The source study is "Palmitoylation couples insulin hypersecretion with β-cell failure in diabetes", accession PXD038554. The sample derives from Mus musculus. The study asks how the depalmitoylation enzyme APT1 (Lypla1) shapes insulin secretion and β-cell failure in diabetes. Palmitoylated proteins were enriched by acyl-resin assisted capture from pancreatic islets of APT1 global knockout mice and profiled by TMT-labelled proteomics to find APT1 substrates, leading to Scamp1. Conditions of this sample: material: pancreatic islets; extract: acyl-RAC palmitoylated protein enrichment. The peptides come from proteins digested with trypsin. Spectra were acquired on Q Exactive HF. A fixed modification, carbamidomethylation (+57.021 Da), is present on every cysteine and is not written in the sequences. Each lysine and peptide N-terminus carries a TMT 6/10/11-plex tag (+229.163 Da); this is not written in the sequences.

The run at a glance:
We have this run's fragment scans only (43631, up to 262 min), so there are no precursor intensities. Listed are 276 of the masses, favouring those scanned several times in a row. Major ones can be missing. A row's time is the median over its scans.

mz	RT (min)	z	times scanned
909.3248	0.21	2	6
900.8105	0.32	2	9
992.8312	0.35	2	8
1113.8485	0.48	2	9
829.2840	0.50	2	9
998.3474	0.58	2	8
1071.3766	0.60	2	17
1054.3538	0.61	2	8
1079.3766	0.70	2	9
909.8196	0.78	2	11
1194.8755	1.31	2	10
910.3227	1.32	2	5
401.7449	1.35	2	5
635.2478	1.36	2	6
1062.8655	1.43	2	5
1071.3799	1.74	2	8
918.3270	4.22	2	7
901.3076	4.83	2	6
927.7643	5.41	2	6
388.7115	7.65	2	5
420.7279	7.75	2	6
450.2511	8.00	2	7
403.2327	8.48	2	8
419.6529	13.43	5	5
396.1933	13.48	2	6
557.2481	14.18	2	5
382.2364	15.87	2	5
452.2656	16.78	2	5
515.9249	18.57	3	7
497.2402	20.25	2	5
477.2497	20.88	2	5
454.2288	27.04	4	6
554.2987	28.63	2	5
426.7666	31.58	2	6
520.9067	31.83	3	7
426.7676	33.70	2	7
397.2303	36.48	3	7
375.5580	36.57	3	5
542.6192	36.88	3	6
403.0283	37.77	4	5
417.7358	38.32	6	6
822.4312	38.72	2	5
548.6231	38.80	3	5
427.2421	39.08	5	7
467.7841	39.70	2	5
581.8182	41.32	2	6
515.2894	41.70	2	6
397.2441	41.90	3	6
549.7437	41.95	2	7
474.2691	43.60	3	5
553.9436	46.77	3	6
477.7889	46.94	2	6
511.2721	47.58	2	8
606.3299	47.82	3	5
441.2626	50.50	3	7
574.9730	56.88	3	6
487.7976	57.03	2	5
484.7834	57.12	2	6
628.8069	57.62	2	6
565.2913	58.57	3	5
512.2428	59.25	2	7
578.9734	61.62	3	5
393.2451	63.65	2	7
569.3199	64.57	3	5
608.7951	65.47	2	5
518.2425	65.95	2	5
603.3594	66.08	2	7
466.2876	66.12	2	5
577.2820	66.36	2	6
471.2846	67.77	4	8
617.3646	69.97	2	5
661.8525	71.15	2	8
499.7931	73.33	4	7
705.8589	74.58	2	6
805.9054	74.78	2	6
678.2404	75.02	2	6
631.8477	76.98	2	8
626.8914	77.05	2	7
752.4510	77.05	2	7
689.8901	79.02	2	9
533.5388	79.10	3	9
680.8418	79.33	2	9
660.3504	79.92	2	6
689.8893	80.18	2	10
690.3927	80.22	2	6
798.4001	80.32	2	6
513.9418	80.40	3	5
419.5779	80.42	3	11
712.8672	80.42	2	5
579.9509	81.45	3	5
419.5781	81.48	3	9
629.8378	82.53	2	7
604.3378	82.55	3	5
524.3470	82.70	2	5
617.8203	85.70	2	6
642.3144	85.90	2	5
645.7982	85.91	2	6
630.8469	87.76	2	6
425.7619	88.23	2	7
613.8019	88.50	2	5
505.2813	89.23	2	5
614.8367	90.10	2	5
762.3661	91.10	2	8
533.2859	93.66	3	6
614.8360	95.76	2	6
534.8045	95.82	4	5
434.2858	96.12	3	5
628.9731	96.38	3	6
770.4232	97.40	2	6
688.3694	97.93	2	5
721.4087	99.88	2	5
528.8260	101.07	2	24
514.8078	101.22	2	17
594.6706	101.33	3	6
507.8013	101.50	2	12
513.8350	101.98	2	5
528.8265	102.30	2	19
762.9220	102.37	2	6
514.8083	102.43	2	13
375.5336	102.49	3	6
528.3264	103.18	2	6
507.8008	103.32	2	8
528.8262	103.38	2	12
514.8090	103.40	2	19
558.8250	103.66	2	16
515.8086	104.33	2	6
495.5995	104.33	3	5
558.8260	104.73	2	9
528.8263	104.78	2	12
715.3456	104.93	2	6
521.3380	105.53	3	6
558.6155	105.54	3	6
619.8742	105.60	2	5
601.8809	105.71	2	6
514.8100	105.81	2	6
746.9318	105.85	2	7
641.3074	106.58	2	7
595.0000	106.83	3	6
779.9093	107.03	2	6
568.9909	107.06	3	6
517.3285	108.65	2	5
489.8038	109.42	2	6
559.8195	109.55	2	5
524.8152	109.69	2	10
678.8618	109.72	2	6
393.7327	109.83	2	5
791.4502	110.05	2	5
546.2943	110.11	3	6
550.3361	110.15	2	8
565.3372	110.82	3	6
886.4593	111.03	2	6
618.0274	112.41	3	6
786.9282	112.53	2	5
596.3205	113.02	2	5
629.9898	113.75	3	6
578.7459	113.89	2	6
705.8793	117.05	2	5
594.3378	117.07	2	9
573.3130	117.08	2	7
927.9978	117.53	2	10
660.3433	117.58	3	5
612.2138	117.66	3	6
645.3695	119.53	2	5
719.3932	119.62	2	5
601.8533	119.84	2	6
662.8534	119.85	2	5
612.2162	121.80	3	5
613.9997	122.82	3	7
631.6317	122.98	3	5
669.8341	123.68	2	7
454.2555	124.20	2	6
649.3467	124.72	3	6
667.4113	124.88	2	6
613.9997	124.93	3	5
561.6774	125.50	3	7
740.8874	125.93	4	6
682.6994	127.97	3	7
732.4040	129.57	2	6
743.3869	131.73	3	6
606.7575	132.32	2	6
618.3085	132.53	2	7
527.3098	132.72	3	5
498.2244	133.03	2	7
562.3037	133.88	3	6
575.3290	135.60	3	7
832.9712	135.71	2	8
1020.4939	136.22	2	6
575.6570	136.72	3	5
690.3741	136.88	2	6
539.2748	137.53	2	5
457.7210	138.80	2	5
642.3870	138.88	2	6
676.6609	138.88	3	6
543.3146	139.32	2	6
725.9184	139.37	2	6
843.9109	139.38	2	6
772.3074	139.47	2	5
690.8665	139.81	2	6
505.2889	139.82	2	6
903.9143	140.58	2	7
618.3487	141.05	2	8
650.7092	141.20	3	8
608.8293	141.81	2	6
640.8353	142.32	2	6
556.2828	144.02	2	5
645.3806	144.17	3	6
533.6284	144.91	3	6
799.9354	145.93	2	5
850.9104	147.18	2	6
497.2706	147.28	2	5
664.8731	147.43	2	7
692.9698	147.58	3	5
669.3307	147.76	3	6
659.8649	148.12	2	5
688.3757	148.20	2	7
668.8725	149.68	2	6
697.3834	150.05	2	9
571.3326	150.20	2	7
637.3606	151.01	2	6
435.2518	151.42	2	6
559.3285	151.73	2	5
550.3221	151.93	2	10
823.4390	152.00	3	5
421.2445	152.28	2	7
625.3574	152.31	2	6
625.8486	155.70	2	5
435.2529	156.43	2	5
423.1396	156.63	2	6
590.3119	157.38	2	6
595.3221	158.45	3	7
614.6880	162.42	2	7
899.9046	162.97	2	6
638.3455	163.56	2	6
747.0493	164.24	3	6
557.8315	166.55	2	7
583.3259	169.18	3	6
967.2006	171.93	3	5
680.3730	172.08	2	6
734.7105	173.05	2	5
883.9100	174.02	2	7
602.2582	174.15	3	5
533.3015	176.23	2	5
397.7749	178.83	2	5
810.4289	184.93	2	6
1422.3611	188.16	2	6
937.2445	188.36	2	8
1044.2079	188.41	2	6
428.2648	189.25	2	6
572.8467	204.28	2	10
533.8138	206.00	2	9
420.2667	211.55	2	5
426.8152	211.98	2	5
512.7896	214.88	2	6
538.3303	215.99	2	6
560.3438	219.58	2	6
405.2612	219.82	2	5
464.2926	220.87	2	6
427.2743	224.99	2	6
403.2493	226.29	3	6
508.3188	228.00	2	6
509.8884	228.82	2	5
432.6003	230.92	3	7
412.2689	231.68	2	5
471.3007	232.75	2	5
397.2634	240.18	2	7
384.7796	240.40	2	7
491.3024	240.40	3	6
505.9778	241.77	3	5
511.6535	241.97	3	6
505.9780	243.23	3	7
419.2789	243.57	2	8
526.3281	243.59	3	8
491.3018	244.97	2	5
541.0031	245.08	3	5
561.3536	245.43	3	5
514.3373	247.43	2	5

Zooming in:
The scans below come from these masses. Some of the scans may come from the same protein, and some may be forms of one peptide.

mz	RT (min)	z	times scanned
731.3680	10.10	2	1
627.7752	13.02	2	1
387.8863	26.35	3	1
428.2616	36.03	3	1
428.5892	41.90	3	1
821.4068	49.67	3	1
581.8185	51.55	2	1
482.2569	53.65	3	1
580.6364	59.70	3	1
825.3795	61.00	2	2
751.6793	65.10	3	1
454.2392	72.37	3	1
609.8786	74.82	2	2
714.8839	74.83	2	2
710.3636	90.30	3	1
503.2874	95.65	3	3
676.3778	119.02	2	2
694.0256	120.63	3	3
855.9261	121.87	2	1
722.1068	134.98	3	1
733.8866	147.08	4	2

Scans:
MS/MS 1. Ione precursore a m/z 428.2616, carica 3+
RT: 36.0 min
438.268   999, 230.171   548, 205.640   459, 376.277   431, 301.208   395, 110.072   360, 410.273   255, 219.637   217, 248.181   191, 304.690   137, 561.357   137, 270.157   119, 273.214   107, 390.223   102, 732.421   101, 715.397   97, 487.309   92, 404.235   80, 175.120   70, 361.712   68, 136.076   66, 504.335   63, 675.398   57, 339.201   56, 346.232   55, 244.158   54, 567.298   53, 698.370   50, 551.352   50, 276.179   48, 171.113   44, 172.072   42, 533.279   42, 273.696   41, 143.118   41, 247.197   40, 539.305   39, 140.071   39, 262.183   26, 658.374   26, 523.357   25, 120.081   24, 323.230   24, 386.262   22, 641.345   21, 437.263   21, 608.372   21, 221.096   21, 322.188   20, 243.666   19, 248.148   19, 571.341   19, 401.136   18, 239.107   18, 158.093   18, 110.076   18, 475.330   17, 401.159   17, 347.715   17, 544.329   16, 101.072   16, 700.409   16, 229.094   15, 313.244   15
Ranked matches:
1. AHLGNGQK | secure
Labelled peaks:
mz,ion
101.072,Imm-Q
110.072,Imm-H
143.118,internal LG-CO
171.113,internal LG
172.072,internal GN
219.637,b2^2
229.094,internal GNG
230.171,tag ion
244.158,y2-NH3^2
273.214,a1
276.179,b3^2
301.208,b1
304.690,b4^2
361.712,b5^2
376.277,y1
390.223,b6^2
410.273,a2
438.268,b2
487.309,y2-NH3
504.335,y2
523.357,a3
544.329,y3-NH3
551.352,b3
561.357,y3
608.372,b4
658.374,y4-NH3
675.398,y4
715.397,y5-NH3
732.421,y5

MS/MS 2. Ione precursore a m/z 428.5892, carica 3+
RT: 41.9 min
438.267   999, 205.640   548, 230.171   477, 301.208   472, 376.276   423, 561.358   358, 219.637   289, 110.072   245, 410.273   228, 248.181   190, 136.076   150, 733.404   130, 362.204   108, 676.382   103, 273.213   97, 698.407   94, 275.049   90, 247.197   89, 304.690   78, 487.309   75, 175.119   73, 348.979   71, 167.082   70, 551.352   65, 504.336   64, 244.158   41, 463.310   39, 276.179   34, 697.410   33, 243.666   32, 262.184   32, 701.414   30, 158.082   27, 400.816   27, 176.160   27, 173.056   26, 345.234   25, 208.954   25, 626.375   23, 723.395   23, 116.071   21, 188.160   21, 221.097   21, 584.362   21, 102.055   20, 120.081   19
Compared with scan 1, the neutral mass is about 0.98 Da heavier. Shared peaks include scan 1's b2, b2^2, b3, b3^2, b4^2, y1, y2 and y3. Moved by the same mass, divided by the ion's charge: scan 1's b5^2 to 362.204, y4 to 676.382, y5 to 733.404.
Ranked matches:
1. AHLGN[+0.9840]GQK | secure
Labelled peaks:
mz,ion
110.072,Imm-H
173.056,internal GN[+0.9840]
219.637,b2^2
230.171,tag ion
244.158,y2-NH3^2
273.213,a1
276.179,b3^2
301.208,b1
304.690,b4^2
362.204,b5^2
376.276,y1
410.273,a2
438.267,b2
487.309,y2-NH3
504.336,y2
551.352,b3
561.358,y3
676.382,y4
723.395,b5
733.404,y5

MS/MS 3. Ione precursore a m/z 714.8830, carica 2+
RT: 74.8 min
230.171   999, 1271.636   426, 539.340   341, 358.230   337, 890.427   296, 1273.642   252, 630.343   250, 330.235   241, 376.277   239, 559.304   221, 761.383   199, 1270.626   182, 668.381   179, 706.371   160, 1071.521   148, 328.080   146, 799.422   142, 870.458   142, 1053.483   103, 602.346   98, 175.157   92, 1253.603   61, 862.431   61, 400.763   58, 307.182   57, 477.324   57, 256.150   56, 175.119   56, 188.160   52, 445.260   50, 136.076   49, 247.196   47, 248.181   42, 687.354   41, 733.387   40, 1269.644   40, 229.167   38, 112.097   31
Ranked matches:
1. QSNAMEYK | secure
Labelled peaks:
mz,ion
136.076,Imm-Y
230.171,tag ion
330.235,a1
358.230,b1
376.277,y1
445.260,b2
539.340,y2
559.304,b3
602.346,a4
630.343,b4
668.381,y3
706.371,precursor-NH3^2
733.387,a5
761.383,b5
799.422,y4
862.431,a6
870.458,y5
890.427,b6
1053.483,b7
1071.521,y7

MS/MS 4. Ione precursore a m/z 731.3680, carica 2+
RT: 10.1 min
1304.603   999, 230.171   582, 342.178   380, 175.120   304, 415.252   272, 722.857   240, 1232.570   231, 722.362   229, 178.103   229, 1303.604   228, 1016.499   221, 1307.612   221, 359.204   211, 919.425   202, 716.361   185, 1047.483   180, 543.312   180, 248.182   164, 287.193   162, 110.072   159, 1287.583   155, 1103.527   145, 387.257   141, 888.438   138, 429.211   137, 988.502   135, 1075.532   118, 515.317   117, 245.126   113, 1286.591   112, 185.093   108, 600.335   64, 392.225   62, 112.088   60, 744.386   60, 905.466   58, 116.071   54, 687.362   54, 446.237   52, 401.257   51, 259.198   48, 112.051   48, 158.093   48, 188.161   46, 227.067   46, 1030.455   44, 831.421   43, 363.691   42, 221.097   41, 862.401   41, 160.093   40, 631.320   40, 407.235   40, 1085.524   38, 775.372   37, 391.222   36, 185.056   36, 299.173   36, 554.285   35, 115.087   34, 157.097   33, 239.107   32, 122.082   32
Ranked matches:
1. GQQGSGSGQSPSR | secure
Labelled peaks:
mz,ion
112.088,Imm-R-NH3
157.097,internal SP-CO
158.093,y1-NH3
175.120,y1
185.093,internal SP
230.171,tag ion
245.126,y2-NH3
259.198,a1
287.193,b1
342.178,y3-NH3
359.204,y3
387.257,a2
415.252,b2
429.211,y4-NH3
446.237,y4
515.317,a3
543.312,b3
600.335,b4
631.320,y6
687.362,b5
722.362,precursor-H2O^2
722.857,precursor-NH3^2
744.386,b6
775.372,y8
831.421,b7
862.401,y9
888.438,b8
919.425,y10
988.502,a9
1016.499,b9
1030.455,y11-NH3
1047.483,y11
1075.532,a10
1085.524,b10-H2O
1103.527,b10

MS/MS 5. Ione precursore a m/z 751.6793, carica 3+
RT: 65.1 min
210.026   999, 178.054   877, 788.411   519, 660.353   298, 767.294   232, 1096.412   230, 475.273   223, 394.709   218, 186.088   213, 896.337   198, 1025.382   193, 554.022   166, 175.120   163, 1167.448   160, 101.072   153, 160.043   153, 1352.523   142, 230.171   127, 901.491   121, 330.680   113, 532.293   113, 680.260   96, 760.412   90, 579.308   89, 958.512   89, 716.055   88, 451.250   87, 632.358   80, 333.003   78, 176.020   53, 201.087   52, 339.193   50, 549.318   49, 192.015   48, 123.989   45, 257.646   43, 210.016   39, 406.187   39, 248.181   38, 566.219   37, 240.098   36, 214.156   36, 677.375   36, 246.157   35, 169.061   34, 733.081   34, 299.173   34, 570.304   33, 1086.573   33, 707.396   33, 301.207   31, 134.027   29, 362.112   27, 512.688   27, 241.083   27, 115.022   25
Ranked matches:
1. SGTGQQLGQAAEESNCCAR | secure
Labelled peaks:
mz,ion
101.072,Imm-Q
175.120,y1
230.171,tag ion
246.157,y2
299.173,internal QLG
362.112,internal SNC
406.187,y3
475.273,b3
532.293,b4
566.219,y4
632.358,a5
660.353,b5
680.260,y5
760.412,a6
767.294,y6
788.411,b6
896.337,y7
901.491,b7
958.512,b8
1025.382,y8
1086.573,b9
1096.412,y9
1167.448,y10
1352.523,y12

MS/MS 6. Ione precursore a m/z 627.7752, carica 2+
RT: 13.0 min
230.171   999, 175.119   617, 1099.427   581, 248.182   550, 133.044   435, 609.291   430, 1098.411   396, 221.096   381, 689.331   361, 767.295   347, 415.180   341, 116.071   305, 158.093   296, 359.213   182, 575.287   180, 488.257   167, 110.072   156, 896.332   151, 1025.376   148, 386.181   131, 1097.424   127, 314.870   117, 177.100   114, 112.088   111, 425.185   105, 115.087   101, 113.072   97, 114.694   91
Against scan 5, this peptide measures about 998.48 Da lighter. Shared peaks include scan 5's y1, y6 and y7.
Ranked matches:
1. EESNCCAR | secure
Labelled peaks:
mz,ion
112.088,Imm-R-NH3
133.044,Imm-C(cam)
158.093,y1-NH3
175.119,y1
230.171,tag ion
359.213,b1
488.257,b2
575.287,b3
689.331,b4
767.295,y6
896.332,y7

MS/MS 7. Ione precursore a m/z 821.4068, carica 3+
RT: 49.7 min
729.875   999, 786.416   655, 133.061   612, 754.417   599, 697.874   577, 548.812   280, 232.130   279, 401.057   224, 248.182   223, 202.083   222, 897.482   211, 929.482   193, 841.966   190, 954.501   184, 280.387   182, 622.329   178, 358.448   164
Ranked matches:
1. NHKEEM[+15.9949]SQLTGQNSGDVN | probable
Labelled peaks:
mz,ion
133.061,y1
202.083,internal NS
232.130,y2
548.812,b5^2
622.329,b6^2
729.875,b8^2
786.416,b9^2
929.482,b12^2

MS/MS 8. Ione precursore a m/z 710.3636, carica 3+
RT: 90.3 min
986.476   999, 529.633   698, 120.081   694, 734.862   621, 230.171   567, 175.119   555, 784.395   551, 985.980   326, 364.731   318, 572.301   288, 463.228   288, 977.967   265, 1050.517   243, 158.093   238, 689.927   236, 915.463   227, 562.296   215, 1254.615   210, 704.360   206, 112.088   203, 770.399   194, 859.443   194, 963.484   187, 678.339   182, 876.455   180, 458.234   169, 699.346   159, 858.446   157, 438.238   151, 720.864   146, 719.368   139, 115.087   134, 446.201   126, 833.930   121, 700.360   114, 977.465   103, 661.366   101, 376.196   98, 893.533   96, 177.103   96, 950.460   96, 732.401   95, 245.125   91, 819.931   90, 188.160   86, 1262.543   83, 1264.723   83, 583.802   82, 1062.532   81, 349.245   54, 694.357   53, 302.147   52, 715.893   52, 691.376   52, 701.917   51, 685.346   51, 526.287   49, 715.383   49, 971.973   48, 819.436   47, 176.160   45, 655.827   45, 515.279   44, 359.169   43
Ranked matches:
1. GGGGGGFRGFSSGSAVVSGGSR | secure
Labelled peaks:
mz,ion
112.088,Imm-R-NH3
120.081,Imm-F
158.093,y1-NH3
175.119,y1
230.171,tag ion
245.125,y2-NH3
302.147,y3-NH3
359.169,y4-NH3
376.196,y4
438.238,b8^2
446.201,y5-NH3
458.234,b9-NH3^2
463.228,y5
515.279,b5
562.296,y6
572.301,b6
583.802,b11^2
655.827,b13^2
661.366,y7
691.376,a7
699.346,b14^2
704.360,precursor-H2O^3
715.383,y8-NH3
719.368,b7
732.401,y8
734.862,b15^2
784.395,b16^2
819.436,y9
833.930,b17^2
858.446,b8-NH3
876.455,y10
915.463,b9-NH3
963.484,y11
1050.517,y12
1062.532,b10-NH3
1254.615,y14

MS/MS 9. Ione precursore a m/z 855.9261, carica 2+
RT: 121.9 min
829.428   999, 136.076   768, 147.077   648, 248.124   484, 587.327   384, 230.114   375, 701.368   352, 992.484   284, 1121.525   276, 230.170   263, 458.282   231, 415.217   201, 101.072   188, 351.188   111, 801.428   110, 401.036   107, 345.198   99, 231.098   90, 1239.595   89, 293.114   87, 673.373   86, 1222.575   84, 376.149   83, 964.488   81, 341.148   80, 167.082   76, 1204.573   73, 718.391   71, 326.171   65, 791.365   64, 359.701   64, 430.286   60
Ranked matches:
1. DIENQYETQITQ | secure
Labelled peaks:
mz,ion
101.072,Imm-Q
136.076,Imm-Y
147.077,y1
230.114,y2-H2O
230.170,tag ion
231.098,y2-NH3
248.124,y2
293.114,internal YE
345.198,b1
430.286,a2
458.282,b2
587.327,b3
673.373,a4
701.368,b4
801.428,a5
829.428,b5
992.484,b6
1121.525,b7
1204.573,b8-H2O
1222.575,b8

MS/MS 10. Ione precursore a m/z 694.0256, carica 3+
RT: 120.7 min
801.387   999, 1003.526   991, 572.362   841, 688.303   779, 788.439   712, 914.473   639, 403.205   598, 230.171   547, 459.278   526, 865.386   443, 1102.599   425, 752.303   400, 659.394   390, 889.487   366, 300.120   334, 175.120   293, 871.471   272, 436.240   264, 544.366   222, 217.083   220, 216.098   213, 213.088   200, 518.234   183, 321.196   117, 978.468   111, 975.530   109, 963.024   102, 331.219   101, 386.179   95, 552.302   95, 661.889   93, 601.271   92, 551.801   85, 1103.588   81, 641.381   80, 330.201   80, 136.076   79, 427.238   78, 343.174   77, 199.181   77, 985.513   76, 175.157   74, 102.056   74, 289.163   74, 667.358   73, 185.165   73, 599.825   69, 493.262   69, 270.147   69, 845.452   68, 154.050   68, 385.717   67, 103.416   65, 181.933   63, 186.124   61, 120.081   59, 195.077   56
Ranked matches:
1. TQISETNVILSM[+15.9949]DNNR | secure
Labelled peaks:
mz,ion
102.056,Imm-E
175.120,y1
216.098,internal TN
217.083,internal SE
230.171,tag ion
289.163,y2
331.219,b1
386.179,y3-NH3
403.205,y3
459.278,b2
518.234,y4
544.366,a3
572.362,b3
601.271,y5-CH4SO
641.381,b4-H2O
659.394,b4
688.303,y6-CH4SO
752.303,y6
788.439,b5
801.387,y7-CH4SO
865.386,y7
871.471,b6-H2O
889.487,b6
914.473,y8-CH4SO
975.530,a7
978.468,y8
985.513,b7-H2O
1003.526,b7
1102.599,b8

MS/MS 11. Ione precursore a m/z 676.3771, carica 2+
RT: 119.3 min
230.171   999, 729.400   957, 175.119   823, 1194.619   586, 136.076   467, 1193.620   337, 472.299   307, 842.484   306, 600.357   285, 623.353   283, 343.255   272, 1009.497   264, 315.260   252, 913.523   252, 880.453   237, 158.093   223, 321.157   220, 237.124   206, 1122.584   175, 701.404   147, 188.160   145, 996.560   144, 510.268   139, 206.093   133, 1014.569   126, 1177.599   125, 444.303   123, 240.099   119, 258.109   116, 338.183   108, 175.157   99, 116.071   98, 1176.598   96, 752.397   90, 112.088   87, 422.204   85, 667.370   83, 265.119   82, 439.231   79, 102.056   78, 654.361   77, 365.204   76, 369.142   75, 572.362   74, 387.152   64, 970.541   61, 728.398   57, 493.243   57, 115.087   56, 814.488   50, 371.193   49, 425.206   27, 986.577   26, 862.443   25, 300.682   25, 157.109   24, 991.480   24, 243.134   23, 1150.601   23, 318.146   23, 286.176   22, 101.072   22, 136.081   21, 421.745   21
Ranked matches:
1. LEQEIATYR | secure
Labelled peaks:
mz,ion
101.072,Imm-Q
102.056,Imm-E
112.088,Imm-R-NH3
136.076,Imm-Y
157.109,y1-H2O
158.093,y1-NH3
175.119,y1
230.171,tag ion
237.124,internal TY-CO
240.099,internal EQ-H2O
243.134,internal EI
258.109,internal EQ
265.119,internal TY
286.176,internal IAT
315.260,a1
321.157,y2-NH3
338.183,y2
343.255,b1
369.142,internal EQE-H2O
371.193,internal QEI
387.152,internal EQE
422.204,y3-NH3
439.231,y3
444.303,a2
472.299,b2
493.243,y4-NH3
510.268,y4
572.362,a3
600.357,b3
623.353,y5
667.370,precursor-H2O^2
701.404,a4
729.400,b4
752.397,y6
814.488,a5
842.484,b5
862.443,y7-H2O
880.453,y7
913.523,b6
986.577,a7
991.480,y8-H2O
996.560,b7-H2O
1009.497,y8
1014.569,b7

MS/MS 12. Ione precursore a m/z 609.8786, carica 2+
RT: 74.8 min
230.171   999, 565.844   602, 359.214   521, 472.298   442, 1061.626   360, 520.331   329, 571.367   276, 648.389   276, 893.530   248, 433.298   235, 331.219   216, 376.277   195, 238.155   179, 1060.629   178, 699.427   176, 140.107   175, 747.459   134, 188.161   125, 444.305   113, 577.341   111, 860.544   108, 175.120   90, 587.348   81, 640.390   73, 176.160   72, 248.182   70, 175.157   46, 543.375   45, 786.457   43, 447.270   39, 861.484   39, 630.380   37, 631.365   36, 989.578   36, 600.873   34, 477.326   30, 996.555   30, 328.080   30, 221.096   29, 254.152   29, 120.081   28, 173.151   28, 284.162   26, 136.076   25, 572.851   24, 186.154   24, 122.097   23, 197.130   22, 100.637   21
Ranked matches:
1. ELVQSGK | secure
Labelled peaks:
mz,ion
230.171,tag ion
331.219,a1
359.214,b1
376.277,y1
433.298,y2
444.305,a2
472.298,b2
520.331,y3
543.375,a3
571.367,b3
600.873,precursor-H2O^2
630.380,y4-H2O
631.365,y4-NH3
648.389,y4
699.427,b4
747.459,y5
786.457,b5
860.544,y6

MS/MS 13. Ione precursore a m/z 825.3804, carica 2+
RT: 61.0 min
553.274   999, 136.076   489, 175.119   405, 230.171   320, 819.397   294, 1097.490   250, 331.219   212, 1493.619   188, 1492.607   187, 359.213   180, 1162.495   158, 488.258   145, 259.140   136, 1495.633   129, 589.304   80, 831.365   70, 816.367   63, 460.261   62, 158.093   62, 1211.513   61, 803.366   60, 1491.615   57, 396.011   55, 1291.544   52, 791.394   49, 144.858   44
Ranked matches:
1. EETTEYDGGYTR | secure
Labelled peaks:
mz,ion
136.076,Imm-Y
158.093,y1-NH3
175.119,y1
230.171,tag ion
259.140,y2-NH3
331.219,a1
359.213,b1
460.261,a2
488.258,b2
553.274,y5
589.304,b3
791.394,a5
816.367,precursor-H2O^2
819.397,b5
831.365,y7
1097.490,b7
1162.495,y10
1291.544,y11

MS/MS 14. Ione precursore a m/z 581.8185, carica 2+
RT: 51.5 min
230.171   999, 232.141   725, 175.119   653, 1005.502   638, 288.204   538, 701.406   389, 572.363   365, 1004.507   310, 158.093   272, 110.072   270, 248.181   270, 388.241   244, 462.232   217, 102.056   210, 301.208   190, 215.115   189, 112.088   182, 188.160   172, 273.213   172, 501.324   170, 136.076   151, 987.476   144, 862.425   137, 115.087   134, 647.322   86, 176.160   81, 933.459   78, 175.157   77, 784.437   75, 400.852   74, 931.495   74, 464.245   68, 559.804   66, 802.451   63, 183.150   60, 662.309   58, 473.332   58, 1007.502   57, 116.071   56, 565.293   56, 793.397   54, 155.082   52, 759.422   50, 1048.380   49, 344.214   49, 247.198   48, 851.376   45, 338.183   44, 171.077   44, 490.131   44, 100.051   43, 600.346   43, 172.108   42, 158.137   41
Ranked matches:
1. ASLAETEGR | secure
Labelled peaks:
mz,ion
102.056,Imm-E
112.088,Imm-R-NH3
158.093,y1-NH3
175.119,y1
215.115,y2-NH3
230.171,tag ion
232.141,y2
273.213,a1
301.208,b1
388.241,b2
462.232,y4
473.332,a3
501.324,b3
572.363,b4
662.309,y6
701.406,b5
784.437,b6-H2O
802.451,b6
862.425,y8
931.495,b7

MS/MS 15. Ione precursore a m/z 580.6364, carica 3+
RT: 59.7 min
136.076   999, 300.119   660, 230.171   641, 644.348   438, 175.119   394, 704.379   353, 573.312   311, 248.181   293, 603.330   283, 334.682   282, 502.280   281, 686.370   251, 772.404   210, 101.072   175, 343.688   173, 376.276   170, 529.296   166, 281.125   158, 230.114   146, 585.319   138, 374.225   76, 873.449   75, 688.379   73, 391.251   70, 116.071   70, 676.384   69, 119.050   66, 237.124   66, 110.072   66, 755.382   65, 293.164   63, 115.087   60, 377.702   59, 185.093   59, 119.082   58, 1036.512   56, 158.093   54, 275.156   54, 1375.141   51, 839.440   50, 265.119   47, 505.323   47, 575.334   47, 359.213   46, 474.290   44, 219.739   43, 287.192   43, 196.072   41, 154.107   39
Ranked matches:
1. GSQTTYTQAANNVR | secure
Labelled peaks:
mz,ion
101.072,Imm-Q
136.076,Imm-Y
158.093,y1-NH3
175.119,y1
230.114,internal QT
230.171,tag ion
237.124,internal TY-CO
265.119,internal TY
287.192,b1
374.225,b2
474.290,a3
502.280,b3
573.312,y5
575.334,a4
585.319,b4-H2O
603.330,b4
644.348,y6
676.384,a5
686.370,b5-H2O
704.379,b5
755.382,y7-NH3
772.404,y7
873.449,y8
1036.512,y9

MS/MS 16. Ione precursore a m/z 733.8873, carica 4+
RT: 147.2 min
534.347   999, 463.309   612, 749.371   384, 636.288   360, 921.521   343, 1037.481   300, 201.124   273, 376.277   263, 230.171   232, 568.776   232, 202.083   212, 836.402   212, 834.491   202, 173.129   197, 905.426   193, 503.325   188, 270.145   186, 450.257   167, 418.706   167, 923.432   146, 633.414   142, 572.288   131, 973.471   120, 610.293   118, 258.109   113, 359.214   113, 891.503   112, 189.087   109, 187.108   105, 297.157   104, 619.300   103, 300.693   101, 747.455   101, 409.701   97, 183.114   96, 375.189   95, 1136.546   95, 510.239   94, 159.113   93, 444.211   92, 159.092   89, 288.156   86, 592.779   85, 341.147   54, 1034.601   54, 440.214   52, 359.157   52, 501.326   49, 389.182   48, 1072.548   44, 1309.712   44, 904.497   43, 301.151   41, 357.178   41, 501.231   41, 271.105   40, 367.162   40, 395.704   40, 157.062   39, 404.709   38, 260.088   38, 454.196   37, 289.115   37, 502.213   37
Ranked matches:
1. M[+15.9949]SGDLSSNVTVSVTSSTISSNVASK | secure
Labelled peaks:
mz,ion
159.113,internal VS-CO
173.129,internal LS-CO
183.114,internal LS-H2O
187.108,internal VS
189.087,internal TS
201.124,internal LS
202.083,internal SN
230.171,tag ion
260.088,internal SGD
270.145,internal LSS-H2O
271.105,internal SSN-H2O
288.156,internal LSS
289.115,internal SSN
301.151,internal SNV
375.189,internal SVTS
376.277,y1
463.309,y2
534.347,y3
572.288,b4-CH4SO
633.414,y4
636.288,b4
747.455,y5
749.371,b5
834.491,y6
836.402,b6
904.497,y7-NH3
905.426,b7-H2O
921.521,y7
923.432,b7
1034.601,y8
1037.481,b8
1072.548,b9-CH4SO
1136.546,b9
1309.712,y11

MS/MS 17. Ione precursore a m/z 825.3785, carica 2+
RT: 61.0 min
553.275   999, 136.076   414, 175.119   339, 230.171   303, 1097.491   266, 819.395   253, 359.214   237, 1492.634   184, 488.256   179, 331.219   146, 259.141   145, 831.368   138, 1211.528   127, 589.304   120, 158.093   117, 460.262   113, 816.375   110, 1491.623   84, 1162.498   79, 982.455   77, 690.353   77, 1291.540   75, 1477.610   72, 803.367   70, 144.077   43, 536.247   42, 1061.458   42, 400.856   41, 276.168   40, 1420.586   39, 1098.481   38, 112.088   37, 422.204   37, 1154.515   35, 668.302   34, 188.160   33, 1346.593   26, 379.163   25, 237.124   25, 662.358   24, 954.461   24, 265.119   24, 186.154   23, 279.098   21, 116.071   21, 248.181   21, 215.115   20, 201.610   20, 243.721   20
The same precursor as scan 13 and at about the same time. The peaks in common include that scan's b3, b5, b7, y1, y5, y7, y10 and y11.
Ranked matches:
1. EETTEYDGGYTR | secure
Labelled peaks:
mz,ion
112.088,Imm-R-NH3
136.076,Imm-Y
158.093,y1-NH3
175.119,y1
230.171,tag ion
237.124,internal YT-CO
259.141,y2-NH3
265.119,internal YT
276.168,y2
279.098,internal YD
331.219,a1
359.214,b1
379.163,internal GGYT
422.204,y3-NH3
460.262,a2
488.256,b2
536.247,y5-NH3
553.275,y5
589.304,b3
662.358,a4
668.302,y6
690.353,b4
816.375,precursor-H2O^2
819.395,b5
831.368,y7
954.461,a6
982.455,b6
1061.458,y9
1097.491,b7
1154.515,b8
1162.498,y10
1211.528,b9
1291.540,y11

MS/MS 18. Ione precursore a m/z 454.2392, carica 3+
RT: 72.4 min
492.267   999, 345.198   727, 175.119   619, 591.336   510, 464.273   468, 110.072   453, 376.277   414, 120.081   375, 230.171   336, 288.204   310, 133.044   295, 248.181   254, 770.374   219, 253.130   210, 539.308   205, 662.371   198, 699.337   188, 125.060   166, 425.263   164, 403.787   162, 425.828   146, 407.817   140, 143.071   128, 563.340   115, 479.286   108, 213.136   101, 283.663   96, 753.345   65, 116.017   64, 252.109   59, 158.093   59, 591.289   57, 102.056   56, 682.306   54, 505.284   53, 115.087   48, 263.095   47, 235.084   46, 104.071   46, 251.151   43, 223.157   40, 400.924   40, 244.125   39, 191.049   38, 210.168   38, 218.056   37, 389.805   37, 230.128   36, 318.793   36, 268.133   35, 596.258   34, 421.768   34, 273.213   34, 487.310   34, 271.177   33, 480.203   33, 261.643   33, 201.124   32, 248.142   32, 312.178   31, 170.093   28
Ranked matches:
1. DFVACNHLR | secure
Labelled peaks:
mz,ion
110.072,Imm-H
120.081,Imm-F
133.044,Imm-C(cam)
158.093,y1-NH3
175.119,y1
213.136,y3^2
223.157,internal HL-CO
230.171,tag ion
251.151,internal HL
252.109,internal NH
261.643,y4-NH3^2
271.177,y2-NH3
288.204,y2
345.198,b1
425.263,y3
464.273,a2
492.267,b2
539.308,y4
563.340,a3
591.336,b3
662.371,b4
682.306,y5-NH3
699.337,y5
753.345,y6-NH3
770.374,y6

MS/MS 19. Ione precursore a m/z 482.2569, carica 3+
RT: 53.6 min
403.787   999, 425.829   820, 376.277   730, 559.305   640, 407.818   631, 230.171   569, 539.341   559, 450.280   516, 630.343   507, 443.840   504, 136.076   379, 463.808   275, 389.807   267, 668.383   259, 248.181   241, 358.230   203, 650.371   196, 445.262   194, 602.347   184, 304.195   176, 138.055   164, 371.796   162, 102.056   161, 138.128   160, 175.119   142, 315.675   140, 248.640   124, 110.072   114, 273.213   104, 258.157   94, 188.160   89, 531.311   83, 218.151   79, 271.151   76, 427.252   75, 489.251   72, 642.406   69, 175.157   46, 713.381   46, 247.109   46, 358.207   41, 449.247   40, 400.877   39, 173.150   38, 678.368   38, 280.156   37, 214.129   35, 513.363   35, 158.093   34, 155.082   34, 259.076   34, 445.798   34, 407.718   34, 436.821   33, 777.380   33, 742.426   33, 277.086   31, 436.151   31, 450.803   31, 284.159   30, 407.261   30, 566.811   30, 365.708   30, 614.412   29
Against scan 3, the neutral mass is about 16.00 Da heavier. Recurring here: that scan's b1, b2, b3, b4, y1, y2 and y3. Moved by the same mass: that scan's b5 to 777.380.
Ranked matches:
1. QSNAM[+15.9949]EYK | secure
Labelled peaks:
mz,ion
102.056,Imm-E
136.076,Imm-Y
230.171,tag ion
358.230,b1
376.277,y1
427.252,b2-H2O
445.262,b2
531.311,a3
539.341,y2
559.305,b3
602.347,a4
630.343,b4
650.371,y3-H2O
668.383,y3
713.381,b5-CH4SO
777.380,b5

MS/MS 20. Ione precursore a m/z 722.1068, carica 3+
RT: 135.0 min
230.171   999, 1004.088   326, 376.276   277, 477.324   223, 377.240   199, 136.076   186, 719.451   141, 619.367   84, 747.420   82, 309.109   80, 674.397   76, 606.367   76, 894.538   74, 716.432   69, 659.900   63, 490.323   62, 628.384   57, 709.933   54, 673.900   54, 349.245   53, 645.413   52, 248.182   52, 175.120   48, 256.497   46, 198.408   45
Ranked matches:
1. FLEQQNKVLETK | secure
Labelled peaks:
mz,ion
230.171,tag ion
349.245,a1
376.276,y1
377.240,b1
477.324,y2
490.323,b2
606.367,y3
619.367,b3
645.413,y7^2
673.900,b7^2
674.397,b7^2 isotope
716.432,precursor-NH3^3
719.451,y4
747.420,b4
894.538,y11^2

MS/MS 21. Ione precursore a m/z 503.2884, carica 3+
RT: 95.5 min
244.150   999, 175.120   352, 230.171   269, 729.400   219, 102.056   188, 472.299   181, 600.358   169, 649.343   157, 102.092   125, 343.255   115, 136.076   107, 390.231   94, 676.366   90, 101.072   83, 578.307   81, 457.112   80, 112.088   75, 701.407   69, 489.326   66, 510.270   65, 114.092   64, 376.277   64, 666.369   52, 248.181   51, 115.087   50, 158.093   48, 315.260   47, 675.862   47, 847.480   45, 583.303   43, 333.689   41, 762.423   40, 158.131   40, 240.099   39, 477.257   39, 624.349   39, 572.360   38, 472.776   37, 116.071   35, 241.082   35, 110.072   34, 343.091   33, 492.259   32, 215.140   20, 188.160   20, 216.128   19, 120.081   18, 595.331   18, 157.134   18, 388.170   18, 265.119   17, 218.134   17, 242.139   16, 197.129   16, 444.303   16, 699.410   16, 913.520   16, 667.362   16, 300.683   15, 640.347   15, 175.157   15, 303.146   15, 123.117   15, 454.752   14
Relative to scan 11, this peptide measures about 156.10 Da heavier. Recurring here: scan 11's b1, b2, b3, b4, b6 and y1. Moved by the same mass: scan 11's y3 to 595.331 (y4 here), y4 to 666.369 (y5 here).
Ranked matches:
1. LEQEIATYRR | secure
Labelled peaks:
mz,ion
101.072,Imm-Q
102.056,Imm-E
112.088,Imm-R-NH3
136.076,Imm-Y
158.093,y1-NH3
175.120,y1
230.171,tag ion
315.260,a1
333.689,y5^2
343.255,b1
390.231,y6^2
444.303,a2
454.752,y7^2
472.299,b2
477.257,y3-NH3
492.259,internal ATYR
510.270,y8-NH3^2
572.360,a3
578.307,y4-NH3
583.303,y9^2
595.331,y4
600.358,b3
649.343,y5-NH3
666.369,y5
701.407,a4
729.400,b4
762.423,y6-NH3
913.520,b6

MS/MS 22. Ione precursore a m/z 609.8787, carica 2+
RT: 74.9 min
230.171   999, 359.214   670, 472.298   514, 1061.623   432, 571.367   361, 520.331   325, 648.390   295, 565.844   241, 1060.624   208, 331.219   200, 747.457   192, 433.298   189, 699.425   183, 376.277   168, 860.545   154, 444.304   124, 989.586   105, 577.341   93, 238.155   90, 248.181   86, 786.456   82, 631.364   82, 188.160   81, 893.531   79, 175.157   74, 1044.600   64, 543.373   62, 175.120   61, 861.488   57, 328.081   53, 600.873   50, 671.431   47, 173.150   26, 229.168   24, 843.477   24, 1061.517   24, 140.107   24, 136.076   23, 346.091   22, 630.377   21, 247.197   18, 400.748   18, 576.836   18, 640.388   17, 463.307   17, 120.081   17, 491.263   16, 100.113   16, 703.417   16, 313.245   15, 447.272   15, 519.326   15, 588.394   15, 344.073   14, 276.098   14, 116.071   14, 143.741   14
The same precursor as scan 12 and at about the same time. The peaks in common include that scan's b4, b5, y1, y2, y3, y4, y5 and y6.
Ranked matches:
1. ELVQSGK | secure
Labelled peaks:
mz,ion
230.171,tag ion
331.219,a1
359.214,b1
376.277,y1
433.298,y2
444.304,a2
472.298,b2
520.331,y3
543.373,a3
571.367,b3
600.873,precursor-H2O^2
630.377,y4-H2O
631.364,y4-NH3
648.390,y4
671.431,a4
699.425,b4
747.457,y5
786.456,b5
843.477,b6
860.545,y6

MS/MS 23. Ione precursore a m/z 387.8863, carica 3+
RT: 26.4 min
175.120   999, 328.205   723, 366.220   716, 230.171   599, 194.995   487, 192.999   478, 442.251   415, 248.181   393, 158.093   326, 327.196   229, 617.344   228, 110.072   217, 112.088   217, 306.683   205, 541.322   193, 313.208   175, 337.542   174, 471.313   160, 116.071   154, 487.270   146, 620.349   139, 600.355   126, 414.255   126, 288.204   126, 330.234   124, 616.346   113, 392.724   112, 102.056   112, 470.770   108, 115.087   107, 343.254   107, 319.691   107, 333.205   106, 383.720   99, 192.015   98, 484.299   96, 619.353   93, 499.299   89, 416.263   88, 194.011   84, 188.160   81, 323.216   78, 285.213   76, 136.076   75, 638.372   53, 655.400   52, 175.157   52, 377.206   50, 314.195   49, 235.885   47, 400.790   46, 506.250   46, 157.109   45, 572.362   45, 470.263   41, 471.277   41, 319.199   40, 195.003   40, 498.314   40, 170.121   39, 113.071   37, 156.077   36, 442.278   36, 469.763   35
Ranked matches:
1. M[+15.9949]EPGGLRR with an M+1 precursor | outside chance
Labelled peaks:
mz,ion
102.056,Imm-E
112.088,Imm-R-NH3
157.109,y1-H2O
158.093,y1-NH3
175.120,y1
230.171,tag ion
313.208,y2-H2O
314.195,y2-NH3
319.691,y6-NH3^2
328.205,y6^2
366.220,precursor-CH4SO^3
377.206,b1
383.720,y7-H2O^2
392.724,y7^2
442.251,b2-CH4SO
484.299,y4-NH3
506.250,b2
541.322,y5-NH3
638.372,y6-NH3
655.400,y6

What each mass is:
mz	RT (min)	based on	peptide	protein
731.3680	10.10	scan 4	GQQGSGSGQSPSR	-
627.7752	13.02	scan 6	EESNCCAR	Plscr3
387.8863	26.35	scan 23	M[+15.9949]EPGGLRR with an M+1 precursor (only a guess)	-
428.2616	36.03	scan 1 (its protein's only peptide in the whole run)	AHLGNGQK	G6pc3 (rests on one peptide)
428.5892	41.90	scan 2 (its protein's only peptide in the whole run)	AHLGN[+0.9840]GQK	G6pc3 (rests on one peptide)
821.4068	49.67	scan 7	NHKEEM[+15.9949]SQLTGQNSGDVN	-
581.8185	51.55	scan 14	ASLAETEGR	-
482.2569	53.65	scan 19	QSNAM[+15.9949]EYK	Canx
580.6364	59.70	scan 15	GSQTTYTQAANNVR	Pnliprp1
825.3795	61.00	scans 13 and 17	EETTEYDGGYTR	Ube3a
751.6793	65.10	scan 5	SGTGQQLGQAAEESNCCAR	Plscr3
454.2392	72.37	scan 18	DFVACNHLR	Pnliprp1
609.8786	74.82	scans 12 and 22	ELVQSGK	Krt17 (or a close relative), a contaminant
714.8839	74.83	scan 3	QSNAMEYK	Canx
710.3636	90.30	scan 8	GGGGGGFRGFSSGSAVVSGGSR	-
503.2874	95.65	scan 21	LEQEIATYRR	Krt17 (or a close relative), a contaminant
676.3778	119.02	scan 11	LEQEIATYR	Krt17 (or a close relative), a contaminant
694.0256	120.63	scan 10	TQISETNVILSM[+15.9949]DNNR	-
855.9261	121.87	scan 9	DIENQYETQITQ	-
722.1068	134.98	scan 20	FLEQQNKVLETK	-
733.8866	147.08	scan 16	M[+15.9949]SGDLSSNVTVSVTSSTISSNVASK	-

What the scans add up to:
- Scans 5 and 6: 2 peptides of Phospholipid scramblase 3 (Plscr3, Q9JIZ9). These scans cover residues 111-129 of its 296 residues.
- Scans 11, 12, 21 and 22: 3 peptides of Keratin, type I cytoskeletal 17 (Krt17, Q9QWL7), a common contaminant. These scans cover residues 291-297 and 377-386 of its 433 residues. Each could also come from a close relative.
- Scans 15 and 18: 2 peptides of Inactive pancreatic lipase-related protein 1 (Pnliprp1, Q5BKQ4). These scans cover residues 128-141 and 275-283 of its 473 residues.